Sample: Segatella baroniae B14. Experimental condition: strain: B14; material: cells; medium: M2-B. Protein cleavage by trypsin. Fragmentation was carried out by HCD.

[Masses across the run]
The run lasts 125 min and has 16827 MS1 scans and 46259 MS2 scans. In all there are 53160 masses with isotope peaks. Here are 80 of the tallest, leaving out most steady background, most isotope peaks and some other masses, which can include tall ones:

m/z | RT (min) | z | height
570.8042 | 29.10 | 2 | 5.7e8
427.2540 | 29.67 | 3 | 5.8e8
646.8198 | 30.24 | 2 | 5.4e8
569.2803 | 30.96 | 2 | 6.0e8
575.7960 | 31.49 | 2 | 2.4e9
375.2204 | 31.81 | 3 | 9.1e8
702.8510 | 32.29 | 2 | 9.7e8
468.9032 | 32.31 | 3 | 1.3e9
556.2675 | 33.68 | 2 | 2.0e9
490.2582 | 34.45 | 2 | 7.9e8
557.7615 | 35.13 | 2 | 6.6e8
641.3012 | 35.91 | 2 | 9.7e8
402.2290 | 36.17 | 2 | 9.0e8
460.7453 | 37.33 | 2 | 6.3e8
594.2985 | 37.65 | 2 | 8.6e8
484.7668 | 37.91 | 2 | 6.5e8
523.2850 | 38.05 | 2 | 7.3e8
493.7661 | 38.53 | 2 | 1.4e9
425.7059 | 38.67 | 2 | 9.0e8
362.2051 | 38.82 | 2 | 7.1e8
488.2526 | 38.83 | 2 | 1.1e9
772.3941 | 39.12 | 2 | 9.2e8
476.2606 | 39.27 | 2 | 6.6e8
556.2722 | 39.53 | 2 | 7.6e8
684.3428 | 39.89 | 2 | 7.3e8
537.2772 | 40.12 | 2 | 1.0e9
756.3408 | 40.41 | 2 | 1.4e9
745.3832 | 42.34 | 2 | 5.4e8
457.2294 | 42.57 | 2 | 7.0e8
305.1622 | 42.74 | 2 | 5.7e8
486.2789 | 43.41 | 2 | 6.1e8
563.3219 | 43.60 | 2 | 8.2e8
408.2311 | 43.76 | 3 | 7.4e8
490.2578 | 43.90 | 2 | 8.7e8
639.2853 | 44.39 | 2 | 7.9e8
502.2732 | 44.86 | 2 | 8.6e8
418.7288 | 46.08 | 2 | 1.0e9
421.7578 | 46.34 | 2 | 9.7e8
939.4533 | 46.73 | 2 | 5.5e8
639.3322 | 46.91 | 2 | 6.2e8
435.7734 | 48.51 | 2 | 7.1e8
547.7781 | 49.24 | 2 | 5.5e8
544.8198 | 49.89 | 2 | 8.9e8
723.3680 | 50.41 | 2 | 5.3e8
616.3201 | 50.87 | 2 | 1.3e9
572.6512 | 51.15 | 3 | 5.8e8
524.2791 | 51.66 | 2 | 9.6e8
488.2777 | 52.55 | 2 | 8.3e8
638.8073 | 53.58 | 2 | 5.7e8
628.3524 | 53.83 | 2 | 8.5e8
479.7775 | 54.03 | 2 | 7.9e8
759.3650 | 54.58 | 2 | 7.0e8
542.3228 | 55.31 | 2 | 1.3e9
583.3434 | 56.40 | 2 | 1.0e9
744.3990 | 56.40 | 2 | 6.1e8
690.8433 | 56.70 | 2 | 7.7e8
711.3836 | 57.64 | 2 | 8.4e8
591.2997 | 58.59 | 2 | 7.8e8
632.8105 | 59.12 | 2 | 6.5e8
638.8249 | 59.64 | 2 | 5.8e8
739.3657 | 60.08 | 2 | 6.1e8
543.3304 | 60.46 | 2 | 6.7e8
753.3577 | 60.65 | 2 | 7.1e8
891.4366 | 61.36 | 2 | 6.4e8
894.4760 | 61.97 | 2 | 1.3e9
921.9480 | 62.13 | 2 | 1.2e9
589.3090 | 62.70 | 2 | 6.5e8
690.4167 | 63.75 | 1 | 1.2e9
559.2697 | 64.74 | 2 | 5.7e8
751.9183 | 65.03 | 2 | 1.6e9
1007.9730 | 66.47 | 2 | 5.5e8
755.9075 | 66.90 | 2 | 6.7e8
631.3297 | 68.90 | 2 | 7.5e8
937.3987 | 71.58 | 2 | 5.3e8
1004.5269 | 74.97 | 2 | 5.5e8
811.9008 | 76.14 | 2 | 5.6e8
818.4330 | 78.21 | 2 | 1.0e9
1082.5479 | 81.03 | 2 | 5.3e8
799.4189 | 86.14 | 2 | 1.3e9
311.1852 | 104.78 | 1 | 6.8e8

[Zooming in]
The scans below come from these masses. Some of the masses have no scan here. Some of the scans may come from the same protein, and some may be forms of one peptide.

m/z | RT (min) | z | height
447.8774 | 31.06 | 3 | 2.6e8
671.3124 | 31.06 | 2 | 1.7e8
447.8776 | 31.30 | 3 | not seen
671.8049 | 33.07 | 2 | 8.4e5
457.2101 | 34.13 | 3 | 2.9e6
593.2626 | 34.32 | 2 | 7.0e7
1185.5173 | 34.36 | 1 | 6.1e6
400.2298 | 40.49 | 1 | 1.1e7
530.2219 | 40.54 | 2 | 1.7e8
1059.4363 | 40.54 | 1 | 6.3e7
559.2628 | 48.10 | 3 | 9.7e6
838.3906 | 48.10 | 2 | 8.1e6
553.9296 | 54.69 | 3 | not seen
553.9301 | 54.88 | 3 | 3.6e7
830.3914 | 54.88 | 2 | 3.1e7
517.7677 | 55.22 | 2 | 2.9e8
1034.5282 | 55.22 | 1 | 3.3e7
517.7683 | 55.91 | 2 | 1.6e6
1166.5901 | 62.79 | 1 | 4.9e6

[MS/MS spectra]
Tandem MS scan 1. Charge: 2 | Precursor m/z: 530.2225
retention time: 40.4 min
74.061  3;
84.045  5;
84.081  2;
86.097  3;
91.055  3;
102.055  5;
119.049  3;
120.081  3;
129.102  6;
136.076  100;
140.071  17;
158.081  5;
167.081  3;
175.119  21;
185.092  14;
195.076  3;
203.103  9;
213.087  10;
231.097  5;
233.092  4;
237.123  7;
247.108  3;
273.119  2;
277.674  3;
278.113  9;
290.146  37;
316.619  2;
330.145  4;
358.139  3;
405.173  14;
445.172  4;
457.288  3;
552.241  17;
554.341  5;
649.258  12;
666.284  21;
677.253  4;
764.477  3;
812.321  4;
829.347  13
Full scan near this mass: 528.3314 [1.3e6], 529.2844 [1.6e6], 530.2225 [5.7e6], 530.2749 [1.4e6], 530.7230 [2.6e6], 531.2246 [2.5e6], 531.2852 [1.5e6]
Identified fragments:
y1: 175.12
y2: 290.15
y3: 405.17
y4: 552.24
y5: 666.28
y6: 829.35
b2: 231.10
y2-NH3: 273.12
y5-NH3: 649.26
y6-NH3: 812.32
b2-H2O: 213.09
a1: 102.06
a2: 203.10
internal YN: 278.11
imm(T): 74.06
imm(E-H2O): 84.05
imm(F): 120.08
imm(Y): 136.08
Top hit: ETYNFDDR
Estimated confidence: firm
Source protein: TonB-dependent receptor, plug (PBR_0363, D8DY14, Segatella baroniae)

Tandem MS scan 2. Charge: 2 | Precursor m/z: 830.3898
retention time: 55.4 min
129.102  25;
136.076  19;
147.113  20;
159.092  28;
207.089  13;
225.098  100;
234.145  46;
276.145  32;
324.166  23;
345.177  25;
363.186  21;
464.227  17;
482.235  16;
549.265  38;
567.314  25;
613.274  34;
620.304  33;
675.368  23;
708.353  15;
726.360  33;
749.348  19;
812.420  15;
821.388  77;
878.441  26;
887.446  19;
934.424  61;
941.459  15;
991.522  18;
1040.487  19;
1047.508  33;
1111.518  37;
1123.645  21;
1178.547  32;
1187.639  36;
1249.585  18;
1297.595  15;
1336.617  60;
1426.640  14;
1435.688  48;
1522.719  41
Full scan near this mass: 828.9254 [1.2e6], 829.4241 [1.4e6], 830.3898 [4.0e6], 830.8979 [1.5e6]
Identified fragments:
y1: 147.11
y2: 234.15
y3: 363.19
y4: 549.27
y5: 620.30
y6: 749.35
y8: 934.42
y9: 1047.51
y10: 1178.55
y11: 1249.59
y12: 1336.62
y13: 1435.69
y14: 1522.72
b2: 225.10
b3: 324.17
b5: 482.24
b6: 613.27
b7: 726.36
b10: 1040.49
b11: 1111.52
b12: 1297.60
b13: 1426.64
y1-H2O: 129.10
y3-H2O: 345.18
b2-H2O: 207.09
b5-H2O: 464.23
b7-H2O: 708.35
precursor-H2O^2: 821.39
imm(W): 159.09
Top hit: HSVSAMLGQEAWESK
Estimated confidence: firm
Source protein: TonB-dependent receptor, plug (PBR_0363, D8DY14, Segatella baroniae)

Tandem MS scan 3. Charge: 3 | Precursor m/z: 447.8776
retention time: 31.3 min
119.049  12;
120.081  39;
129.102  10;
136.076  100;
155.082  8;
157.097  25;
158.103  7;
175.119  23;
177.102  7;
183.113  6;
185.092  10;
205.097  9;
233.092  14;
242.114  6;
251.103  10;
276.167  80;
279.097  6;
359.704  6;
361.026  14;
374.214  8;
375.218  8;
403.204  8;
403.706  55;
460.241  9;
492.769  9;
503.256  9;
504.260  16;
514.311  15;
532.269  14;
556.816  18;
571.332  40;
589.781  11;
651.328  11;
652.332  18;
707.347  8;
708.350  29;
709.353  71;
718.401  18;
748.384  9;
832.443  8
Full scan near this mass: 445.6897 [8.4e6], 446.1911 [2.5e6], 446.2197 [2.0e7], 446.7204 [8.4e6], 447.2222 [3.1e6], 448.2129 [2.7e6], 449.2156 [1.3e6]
Identified fragments:
y1: 175.12
y4: 514.31
y5: 571.33
y6: 718.40
y6^2: 359.70
y7: 832.44
y8^2: 460.24
y10^2: 532.27
y11^2: 589.78
b2: 279.10
a2: 251.10
imm(F): 120.08
imm(Y): 136.08
Top hit: YDGSSNFGPNKR
Estimated confidence: firm
Source protein: TonB-dependent receptor, plug (PBR_0363, D8DY14, Segatella baroniae)

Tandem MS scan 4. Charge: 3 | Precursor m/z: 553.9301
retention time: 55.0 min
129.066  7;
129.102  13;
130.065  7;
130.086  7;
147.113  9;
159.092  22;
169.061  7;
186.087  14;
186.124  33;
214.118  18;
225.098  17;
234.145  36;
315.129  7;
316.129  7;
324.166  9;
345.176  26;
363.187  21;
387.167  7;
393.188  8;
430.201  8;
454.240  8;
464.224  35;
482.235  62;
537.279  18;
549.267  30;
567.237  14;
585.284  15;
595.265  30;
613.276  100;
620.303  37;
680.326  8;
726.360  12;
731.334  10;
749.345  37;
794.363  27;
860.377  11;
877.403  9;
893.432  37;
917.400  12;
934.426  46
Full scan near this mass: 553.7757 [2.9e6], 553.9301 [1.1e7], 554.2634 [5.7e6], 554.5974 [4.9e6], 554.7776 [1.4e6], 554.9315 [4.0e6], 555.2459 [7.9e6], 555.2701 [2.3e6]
Same neutral mass as scan 2, at another charge and at about the same time. Recurring here: that scan's b7, y1, y2, y3, y4, y5, y6 and y8.
Identified fragments:
y1: 147.11
y2: 234.15
y3: 363.19
y4: 549.27
y5: 620.30
y6: 749.35
y7: 877.40
y8: 934.43
b2: 225.10
b3: 324.17
b5: 482.24
b6: 613.28
b7: 726.36
y1-H2O: 129.10
y1-NH3: 130.09
y3-H2O: 345.18
y6-H2O: 731.33
y7-NH3: 860.38
y7-H2O^2: 430.20
y8-NH3: 917.40
b4-H2O: 393.19
b5-H2O: 464.22
b6-H2O: 595.27
b9-H2O: 893.43
a5: 454.24
a6: 585.28
internal GQ: 186.09
internal GQE: 315.13
internal WE: 316.13
internal EAW: 387.17
imm(W): 159.09
Top hit: HSVSAMLGQEAWESK
Estimated confidence: firm
Source protein: TonB-dependent receptor, plug (PBR_0363, D8DY14, Segatella baroniae)

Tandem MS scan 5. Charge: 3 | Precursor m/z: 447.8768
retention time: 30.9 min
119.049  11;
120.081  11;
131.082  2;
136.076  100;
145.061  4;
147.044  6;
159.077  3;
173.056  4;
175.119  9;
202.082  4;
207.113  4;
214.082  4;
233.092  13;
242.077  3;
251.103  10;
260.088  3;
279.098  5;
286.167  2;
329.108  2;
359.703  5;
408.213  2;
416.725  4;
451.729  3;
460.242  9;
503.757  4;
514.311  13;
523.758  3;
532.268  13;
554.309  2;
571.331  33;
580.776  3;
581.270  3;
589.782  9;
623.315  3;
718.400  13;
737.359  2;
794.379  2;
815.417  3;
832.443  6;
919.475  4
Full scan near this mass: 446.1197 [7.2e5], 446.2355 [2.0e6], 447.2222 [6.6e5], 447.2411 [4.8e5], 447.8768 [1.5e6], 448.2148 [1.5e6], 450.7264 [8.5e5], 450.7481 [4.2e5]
The same precursor as scan 3 and at about the same time. The peaks in common include scan 3's y4, y5, y6, y6^2, y7, y8^2, y10^2 and y11^2.
Identified fragments:
y1: 175.12
y4: 514.31
y5: 571.33
y5^2: 286.17
y6: 718.40
y6^2: 359.70
y7: 832.44
y7^2: 416.73
y8: 919.48
y8^2: 460.24
y9^2: 503.76
y10^2: 532.27
y11^2: 589.78
b2: 279.10
y5-NH3: 554.31
y7-NH3: 815.42
y7-NH3^2: 408.21
y8-NH3^2: 451.73
y10-NH3^2: 523.76
y11-H2O^2: 580.78
y11-NH3^2: 581.27
a2: 251.10
internal GS: 145.06
internal DG: 173.06
internal SN: 202.08
internal DGS-H2O: 242.08
internal DGS: 260.09
imm(F): 120.08
imm(Y): 136.08
Top hit: YDGSSNFGPNKR
Estimated confidence: firm
Source protein: TonB-dependent receptor, plug (PBR_0363, D8DY14, Segatella baroniae)

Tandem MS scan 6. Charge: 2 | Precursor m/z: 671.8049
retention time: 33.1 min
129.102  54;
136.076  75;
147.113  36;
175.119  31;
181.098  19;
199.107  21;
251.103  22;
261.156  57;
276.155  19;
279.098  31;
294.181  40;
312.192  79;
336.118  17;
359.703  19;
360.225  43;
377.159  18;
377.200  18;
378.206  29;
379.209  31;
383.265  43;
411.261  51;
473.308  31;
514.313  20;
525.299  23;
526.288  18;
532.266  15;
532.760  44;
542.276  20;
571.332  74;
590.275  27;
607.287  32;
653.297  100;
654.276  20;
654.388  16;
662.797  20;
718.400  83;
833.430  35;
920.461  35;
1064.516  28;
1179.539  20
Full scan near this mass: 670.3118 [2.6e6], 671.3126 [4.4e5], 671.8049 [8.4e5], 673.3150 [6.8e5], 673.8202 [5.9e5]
Compared with scan 3, this peptide measures about 0.98 Da heavier. The peaks in common include scan 3's b2, y1, y4, y5, y6 and y6^2. Moved by the same mass, divided by the ion's charge: that scan's y7 to 833.43, y10^2 to 532.76, y11^2 to 590.28.
Identified fragments:
y1: 175.12
y4: 514.31
y5: 571.33
y6: 718.40
y6^2: 359.70
y7: 833.43
y8: 920.46
y10: 1064.52
y10^2: 532.76
y11: 1179.54
y11^2: 590.28
b2: 279.10
b3: 336.12
a2: 251.10
precursor-H2O^2: 662.80
imm(Y): 136.08
Top hit: YDGSSN(deam)FGPNKR
Estimated confidence: firm
Source protein: TonB-dependent receptor, plug (PBR_0363, D8DY14, Segatella baroniae)

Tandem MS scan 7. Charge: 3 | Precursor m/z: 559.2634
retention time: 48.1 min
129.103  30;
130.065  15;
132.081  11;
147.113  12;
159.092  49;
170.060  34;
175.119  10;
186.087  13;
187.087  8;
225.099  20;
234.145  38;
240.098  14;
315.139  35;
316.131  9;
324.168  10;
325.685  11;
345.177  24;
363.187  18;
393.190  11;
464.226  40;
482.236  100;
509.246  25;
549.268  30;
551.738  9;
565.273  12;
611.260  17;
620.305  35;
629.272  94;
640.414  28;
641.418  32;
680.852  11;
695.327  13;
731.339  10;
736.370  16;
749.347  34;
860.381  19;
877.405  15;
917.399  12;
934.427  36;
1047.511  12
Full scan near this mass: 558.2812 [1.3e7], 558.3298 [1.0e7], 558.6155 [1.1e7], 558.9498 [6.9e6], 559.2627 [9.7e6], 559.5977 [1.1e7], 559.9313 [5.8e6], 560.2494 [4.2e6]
Compared with scan 4, this peptide measures about 16.00 Da heavier. Shared peaks include that scan's y1, y2, y3, y4, y5, y6, y7 and y8. Shifted by that mass: that scan's b6 to 629.27.
Identified fragments:
y1: 147.11
y2: 234.15
y3: 363.19
y4: 549.27
y5: 620.31
y6: 749.35
y7: 877.41
y8: 934.43
y9: 1047.51
b2: 225.10
b3: 324.17
b5: 482.24
b6: 629.27
b6^2: 315.14
b9^2: 464.23
y1-H2O: 129.10
y3-H2O: 345.18
y6-H2O: 731.34
y7-NH3: 860.38
y8-NH3: 917.40
b4-H2O: 393.19
b6-CH4SO: 565.27
b6-H2O: 611.26
internal GQ: 186.09
internal WE: 316.13
imm(W): 159.09
Top hit: HSVSAM(ox)LGQEAWESK
Estimated confidence: firm
Source protein: TonB-dependent receptor, plug (PBR_0363, D8DY14, Segatella baroniae)

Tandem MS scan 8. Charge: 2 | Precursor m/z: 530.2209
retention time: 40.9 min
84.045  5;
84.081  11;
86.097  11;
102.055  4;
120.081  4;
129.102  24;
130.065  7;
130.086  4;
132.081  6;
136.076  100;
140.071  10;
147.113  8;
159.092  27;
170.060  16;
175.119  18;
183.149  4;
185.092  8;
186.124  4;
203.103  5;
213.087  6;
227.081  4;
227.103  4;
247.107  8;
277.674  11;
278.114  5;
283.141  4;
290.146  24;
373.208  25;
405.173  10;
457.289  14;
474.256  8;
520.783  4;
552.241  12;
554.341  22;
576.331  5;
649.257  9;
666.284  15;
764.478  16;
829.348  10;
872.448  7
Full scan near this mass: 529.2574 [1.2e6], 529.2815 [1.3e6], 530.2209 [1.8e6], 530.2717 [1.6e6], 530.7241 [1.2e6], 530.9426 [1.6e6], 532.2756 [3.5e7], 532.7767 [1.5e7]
Same precursor as scan 1 and at about the same time. The peaks in common include scan 1's y1, y2, y3, y4, y5 and y6.
Identified fragments:
y1: 175.12
y2: 290.15
y3: 405.17
y4: 552.24
y5: 666.28
y6: 829.35
y5-NH3: 649.26
b2-H2O: 213.09
a1: 102.06
a2: 203.10
internal YN: 278.11
imm(E-H2O): 84.05
imm(F): 120.08
imm(Y): 136.08
Top hit: ETYNFDDR
Estimated confidence: firm
Source protein: TonB-dependent receptor, plug (PBR_0363, D8DY14, Segatella baroniae)

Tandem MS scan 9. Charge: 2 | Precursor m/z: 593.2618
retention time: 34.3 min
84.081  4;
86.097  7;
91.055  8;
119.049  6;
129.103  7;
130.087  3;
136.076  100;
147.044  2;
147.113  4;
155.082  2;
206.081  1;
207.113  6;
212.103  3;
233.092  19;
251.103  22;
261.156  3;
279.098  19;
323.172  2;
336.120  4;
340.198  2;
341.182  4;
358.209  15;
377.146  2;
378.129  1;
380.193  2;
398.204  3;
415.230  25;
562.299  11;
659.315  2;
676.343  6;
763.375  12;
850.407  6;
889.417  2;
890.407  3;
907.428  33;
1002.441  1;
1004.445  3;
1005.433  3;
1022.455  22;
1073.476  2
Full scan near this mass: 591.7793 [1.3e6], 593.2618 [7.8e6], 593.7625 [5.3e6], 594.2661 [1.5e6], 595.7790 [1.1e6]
Against scan 5, the neutral mass is about 156.10 Da lighter. Recurring here: scan 5's b2. Shifted by that mass: that scan's y4 to 358.21 (y3 here), y5 to 415.23 (y4 here), y6 to 562.30 (y5 here), y7 to 676.34 (y6 here), y8 to 763.38 (y7 here).
Identified fragments:
y1: 147.11
y2: 261.16
y3: 358.21
y4: 415.23
y5: 562.30
y6: 676.34
y7: 763.38
y8: 850.41
y9: 907.43
y10: 1022.46
b2: 279.10
b3: 336.12
y1-H2O: 129.10
y1-NH3: 130.09
y3-H2O: 340.20
y3-NH3: 341.18
y4-NH3: 398.20
y6-NH3: 659.32
y9-H2O: 889.42
y9-NH3: 890.41
y10-H2O: 1004.45
y10-NH3: 1005.43
a2: 251.10
internal GP: 155.08
internal PN: 212.10
imm(K-NH3): 84.08
imm(Y): 136.08
Top hit: YDGSSNFGPNK
Estimated confidence: firm
Source protein: TonB-dependent receptor, plug (PBR_0363, D8DY14, Segatella baroniae)

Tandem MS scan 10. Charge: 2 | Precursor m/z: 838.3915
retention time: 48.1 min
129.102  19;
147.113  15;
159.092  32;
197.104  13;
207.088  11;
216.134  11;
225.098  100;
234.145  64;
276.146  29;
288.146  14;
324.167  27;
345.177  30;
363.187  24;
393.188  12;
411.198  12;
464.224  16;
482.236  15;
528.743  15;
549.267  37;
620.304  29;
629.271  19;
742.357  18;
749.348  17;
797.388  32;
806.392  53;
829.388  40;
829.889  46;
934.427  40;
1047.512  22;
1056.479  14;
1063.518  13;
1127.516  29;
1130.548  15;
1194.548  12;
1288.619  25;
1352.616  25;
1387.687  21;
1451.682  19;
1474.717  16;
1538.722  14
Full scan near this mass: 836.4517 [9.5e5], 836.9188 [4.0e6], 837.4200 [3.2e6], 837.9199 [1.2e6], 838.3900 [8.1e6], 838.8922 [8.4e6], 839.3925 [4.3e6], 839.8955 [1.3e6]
Same neutral mass as scan 7, in a different charge state and at about the same time. Shared peaks include that scan's y1, y2, y3, y4, y5, y6, y8 and y9.
Identified fragments:
y1: 147.11
y2: 234.15
y3: 363.19
y4: 549.27
y5: 620.30
y6: 749.35
y8: 934.43
y9: 1047.51
y10: 1194.55
y12: 1352.62
y13: 1451.68
y14: 1538.72
b2: 225.10
b3: 324.17
b4: 411.20
b5: 482.24
b6: 629.27
b7: 742.36
b9^2: 464.22
b10: 1056.48
b10^2: 528.74
b11: 1127.52
y1-H2O: 129.10
y2-H2O: 216.13
y3-H2O: 345.18
y10-CH4SO: 1130.55
y12-CH4SO: 1288.62
y13-CH4SO: 1387.69
y14-CH4SO: 1474.72
b2-H2O: 207.09
b4-H2O: 393.19
b11-CH4SO: 1063.52
a2: 197.10
precursor-CH4SO^2: 806.39
precursor-H2O^2: 829.39
imm(W): 159.09
precursor-H2O^2+i: 829.89
Top hit: HSVSAM(ox)LGQEAWESK
Estimated confidence: firm
Source protein: TonB-dependent receptor, plug (PBR_0363, D8DY14, Segatella baroniae)

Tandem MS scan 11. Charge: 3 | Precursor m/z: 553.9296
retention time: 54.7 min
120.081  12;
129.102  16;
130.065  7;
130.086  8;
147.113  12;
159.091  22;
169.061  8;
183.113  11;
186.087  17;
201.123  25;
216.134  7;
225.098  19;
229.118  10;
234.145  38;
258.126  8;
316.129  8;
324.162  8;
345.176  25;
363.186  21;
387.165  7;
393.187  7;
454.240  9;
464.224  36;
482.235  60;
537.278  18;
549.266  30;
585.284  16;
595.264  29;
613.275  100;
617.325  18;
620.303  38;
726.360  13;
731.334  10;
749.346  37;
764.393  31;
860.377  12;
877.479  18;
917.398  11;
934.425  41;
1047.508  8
The same precursor as scan 4 and at about the same time. Shared peaks include that scan's b7, y1, y2, y3, y4, y5, y6 and y8.
Identified fragments:
y1: 147.11
y2: 234.15
y3: 363.19
y4: 549.27
y5: 620.30
y6: 749.35
y8: 934.43
y9: 1047.51
b2: 225.10
b5: 482.24
b6: 613.28
b7: 726.36
y1-H2O: 129.10
y1-NH3: 130.09
y2-H2O: 216.13
y3-H2O: 345.18
y6-H2O: 731.33
y7-NH3: 860.38
y8-NH3: 917.40
b4-H2O: 393.19
b5-H2O: 464.22
b6-H2O: 595.26
a5: 454.24
a6: 585.28
internal GQ: 186.09
internal WE: 316.13
internal EAW: 387.17
imm(W): 159.09
Top hit: HSVSAMLGQEAWESK
Estimated confidence: firm
Source protein: TonB-dependent receptor, plug (PBR_0363, D8DY14, Segatella baroniae)

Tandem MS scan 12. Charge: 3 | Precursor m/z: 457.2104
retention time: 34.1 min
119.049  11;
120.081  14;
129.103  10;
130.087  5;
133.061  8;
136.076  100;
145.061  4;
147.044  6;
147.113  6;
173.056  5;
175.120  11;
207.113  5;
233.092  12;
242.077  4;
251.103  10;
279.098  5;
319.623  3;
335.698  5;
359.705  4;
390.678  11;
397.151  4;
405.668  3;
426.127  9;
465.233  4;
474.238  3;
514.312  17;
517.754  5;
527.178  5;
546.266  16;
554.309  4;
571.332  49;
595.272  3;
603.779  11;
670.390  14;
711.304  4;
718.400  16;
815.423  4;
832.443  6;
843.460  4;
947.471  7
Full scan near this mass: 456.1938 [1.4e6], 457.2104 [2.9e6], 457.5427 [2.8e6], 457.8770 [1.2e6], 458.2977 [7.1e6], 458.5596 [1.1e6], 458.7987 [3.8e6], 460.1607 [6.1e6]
Against scan 3, this peptide measures about 28.00 Da heavier. The peaks in common include that scan's b2, y1, y4, y5, y6, y6^2 and y7. Moved by the same mass, divided by the ion's charge: that scan's y8^2 to 474.24, y10^2 to 546.27, y11^2 to 603.78.
Identified fragments:
y1: 175.12
y4: 514.31
y5: 571.33
y6: 718.40
y6^2: 359.71
y7: 832.44
y8: 947.47
y8^2: 474.24
y9^2: 517.75
y10^2: 546.27
y11^2: 603.78
b2: 279.10
y5-NH3: 554.31
y7-NH3: 815.42
y8-H2O^2: 465.23
y11-NH3^2: 595.27
a2: 251.10
internal GS: 145.06
internal DG: 173.06
imm(F): 120.08
imm(Y): 136.08
Top hit: YDGSS(fo)NFGPNKR
Estimated confidence: good
Source protein: TonB-dependent receptor, plug (PBR_0363, D8DY14, Segatella baroniae)

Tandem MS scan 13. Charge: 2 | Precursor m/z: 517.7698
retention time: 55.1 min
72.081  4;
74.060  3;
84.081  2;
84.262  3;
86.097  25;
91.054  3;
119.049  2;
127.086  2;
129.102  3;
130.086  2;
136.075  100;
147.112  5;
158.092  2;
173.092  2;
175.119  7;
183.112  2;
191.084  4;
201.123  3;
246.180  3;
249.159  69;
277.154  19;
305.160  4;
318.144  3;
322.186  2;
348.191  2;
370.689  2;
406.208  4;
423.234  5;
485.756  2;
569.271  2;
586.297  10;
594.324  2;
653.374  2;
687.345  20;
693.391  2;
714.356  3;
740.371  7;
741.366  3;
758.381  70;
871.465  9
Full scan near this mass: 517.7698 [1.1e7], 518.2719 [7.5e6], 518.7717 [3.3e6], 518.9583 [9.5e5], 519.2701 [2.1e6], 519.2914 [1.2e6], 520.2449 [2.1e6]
Identified fragments:
y1: 175.12
y2: 322.19
y3: 423.23
y4: 586.30
y5: 687.35
y6: 758.38
y7: 871.47
b2: 277.15
b3: 348.19
y1-NH3: 158.09
y2-NH3: 305.16
y3-NH3: 406.21
y4-NH3: 569.27
y6-H2O: 740.37
y6-H2O^2: 370.69
a2: 249.16
internal AT: 173.09
imm(T): 74.06
imm(L/I): 86.10
imm(Y): 136.08
Top hit: YLATYTFR
Estimated confidence: firm
Source protein: TonB-dependent receptor, plug (PBR_0363, D8DY14, Segatella baroniae)

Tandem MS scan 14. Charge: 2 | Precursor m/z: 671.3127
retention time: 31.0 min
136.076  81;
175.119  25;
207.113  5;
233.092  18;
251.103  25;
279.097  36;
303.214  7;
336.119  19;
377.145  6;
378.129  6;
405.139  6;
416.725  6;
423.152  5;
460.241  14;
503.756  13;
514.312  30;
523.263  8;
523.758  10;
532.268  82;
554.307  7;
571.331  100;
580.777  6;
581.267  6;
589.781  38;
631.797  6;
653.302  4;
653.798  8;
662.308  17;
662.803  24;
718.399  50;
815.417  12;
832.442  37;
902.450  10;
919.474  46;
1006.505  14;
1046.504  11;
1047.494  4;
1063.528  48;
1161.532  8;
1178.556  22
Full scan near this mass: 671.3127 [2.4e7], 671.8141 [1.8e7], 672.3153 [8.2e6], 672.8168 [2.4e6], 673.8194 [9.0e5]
Same neutral mass as scan 3, in a different charge state and at about the same time. Shared peaks include scan 3's y1, y4, y5, y6, y7, y8^2, y10^2 and y11^2.
Identified fragments:
y1: 175.12
y2: 303.21
y4: 514.31
y5: 571.33
y6: 718.40
y7: 832.44
y7^2: 416.73
y8: 919.47
y8^2: 460.24
y9: 1006.51
y9^2: 503.76
y10: 1063.53
y10^2: 532.27
y11: 1178.56
y11^2: 589.78
b2: 279.10
b3: 336.12
b4: 423.15
y5-NH3: 554.31
y7-NH3: 815.42
y8-NH3: 902.45
y10-NH3: 1046.50
y10-H2O^2: 523.26
y10-NH3^2: 523.76
y11-NH3: 1161.53
y11-H2O^2: 580.78
y11-NH3^2: 581.27
b4-H2O: 405.14
a2: 251.10
precursor-H2O^2: 662.31
precursor-NH3^2: 662.80
imm(Y): 136.08
Top hit: YDGSSNFGPNKR
Estimated confidence: firm
Source protein: TonB-dependent receptor, plug (PBR_0363, D8DY14, Segatella baroniae)

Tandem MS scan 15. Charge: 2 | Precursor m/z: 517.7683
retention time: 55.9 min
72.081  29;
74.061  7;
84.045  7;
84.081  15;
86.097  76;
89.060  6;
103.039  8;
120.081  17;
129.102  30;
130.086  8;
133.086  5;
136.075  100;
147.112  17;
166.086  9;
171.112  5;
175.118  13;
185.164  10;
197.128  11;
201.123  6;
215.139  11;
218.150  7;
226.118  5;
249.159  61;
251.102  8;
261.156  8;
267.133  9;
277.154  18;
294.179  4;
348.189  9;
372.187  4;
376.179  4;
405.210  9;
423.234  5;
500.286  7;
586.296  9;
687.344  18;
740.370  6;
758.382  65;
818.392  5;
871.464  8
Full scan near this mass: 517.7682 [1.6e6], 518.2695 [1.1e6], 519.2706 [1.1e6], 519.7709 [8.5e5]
Same precursor as scan 13. The peaks in common include that scan's b2, b3, y1, y3, y4, y5, y6 and y7.
Identified fragments:
y1: 175.12
y3: 423.23
y4: 586.30
y5: 687.34
y6: 758.38
y7: 871.46
b2: 277.15
b3: 348.19
y6-H2O: 740.37
a2: 249.16
imm(T): 74.06
imm(L/I): 86.10
imm(F): 120.08
imm(Y): 136.08
Top hit: YLATYTFR
Estimated confidence: firm
Source protein: TonB-dependent receptor, plug (PBR_0363, D8DY14, Segatella baroniae)

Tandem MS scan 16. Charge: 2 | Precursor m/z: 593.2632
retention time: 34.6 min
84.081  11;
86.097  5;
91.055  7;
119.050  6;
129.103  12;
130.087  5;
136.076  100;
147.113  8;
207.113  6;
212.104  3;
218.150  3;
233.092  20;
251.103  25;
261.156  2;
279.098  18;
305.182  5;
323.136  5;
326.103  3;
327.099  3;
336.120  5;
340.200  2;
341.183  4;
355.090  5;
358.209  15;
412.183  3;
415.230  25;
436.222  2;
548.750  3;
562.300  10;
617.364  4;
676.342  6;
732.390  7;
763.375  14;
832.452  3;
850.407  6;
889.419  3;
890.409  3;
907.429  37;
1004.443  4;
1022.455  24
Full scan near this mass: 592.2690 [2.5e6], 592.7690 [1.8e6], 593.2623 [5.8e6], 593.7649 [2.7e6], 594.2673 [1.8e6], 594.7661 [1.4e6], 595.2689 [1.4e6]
Same precursor as scan 9 and at about the same time. Shared peaks include scan 9's y3, y4, y5, y6, y7, y8, y9 and y10.
Identified fragments:
y1: 147.11
y2: 261.16
y3: 358.21
y4: 415.23
y5: 562.30
y6: 676.34
y7: 763.38
y8: 850.41
y9: 907.43
y10: 1022.46
b2: 279.10
b3: 336.12
y1-H2O: 129.10
y1-NH3: 130.09
y3-H2O: 340.20
y3-NH3: 341.18
y9-H2O: 889.42
y9-NH3: 890.41
y10-H2O: 1004.44
a2: 251.10
internal PN: 212.10
imm(K-NH3): 84.08
imm(Y): 136.08
Top hit: YDGSSNFGPNK
Estimated confidence: firm
Source protein: TonB-dependent receptor, plug (PBR_0363, D8DY14, Segatella baroniae)

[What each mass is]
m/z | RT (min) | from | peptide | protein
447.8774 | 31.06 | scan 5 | YDGSSNFGPNKR | TonB-dependent receptor, plug (D8DY14)
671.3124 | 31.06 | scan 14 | YDGSSNFGPNKR | TonB-dependent receptor, plug (D8DY14)
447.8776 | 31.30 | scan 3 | YDGSSNFGPNKR | TonB-dependent receptor, plug (D8DY14)
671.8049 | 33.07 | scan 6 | YDGSSN(deam)FGPNKR | TonB-dependent receptor, plug (D8DY14)
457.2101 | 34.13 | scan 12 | YDGSS(fo)NFGPNKR | TonB-dependent receptor, plug (D8DY14)
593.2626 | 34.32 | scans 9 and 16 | YDGSSNFGPNK | TonB-dependent receptor, plug (D8DY14)
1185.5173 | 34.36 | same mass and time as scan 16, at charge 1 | YDGSSNFGPNK | TonB-dependent receptor, plug (D8DY14)
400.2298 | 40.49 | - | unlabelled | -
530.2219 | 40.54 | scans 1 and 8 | ETYNFDDR | TonB-dependent receptor, plug (D8DY14)
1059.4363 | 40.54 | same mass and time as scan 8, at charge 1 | ETYNFDDR | TonB-dependent receptor, plug (D8DY14)
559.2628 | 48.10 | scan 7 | HSVSAM(ox)LGQEAWESK | TonB-dependent receptor, plug (D8DY14)
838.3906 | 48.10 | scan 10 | HSVSAM(ox)LGQEAWESK | TonB-dependent receptor, plug (D8DY14)
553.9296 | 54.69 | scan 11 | HSVSAMLGQEAWESK | TonB-dependent receptor, plug (D8DY14)
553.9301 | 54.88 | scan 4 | HSVSAMLGQEAWESK | TonB-dependent receptor, plug (D8DY14)
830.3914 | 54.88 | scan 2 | HSVSAMLGQEAWESK | TonB-dependent receptor, plug (D8DY14)
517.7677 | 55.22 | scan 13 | YLATYTFR | TonB-dependent receptor, plug (D8DY14)
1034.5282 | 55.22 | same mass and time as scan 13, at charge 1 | YLATYTFR | TonB-dependent receptor, plug (D8DY14)
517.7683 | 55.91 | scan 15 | YLATYTFR | TonB-dependent receptor, plug (D8DY14)
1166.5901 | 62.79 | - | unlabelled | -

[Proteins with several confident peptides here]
- Scans 1, 2, 3, 4, 5, 6, 7, 8, 9, 10, 11, 12, 13, 14, 15 and 16: 5 peptides of TonB-dependent receptor, plug (PBR_0363, D8DY14, Segatella baroniae). These scans cover residues 528-542 and 586-613 of its 1084 residues.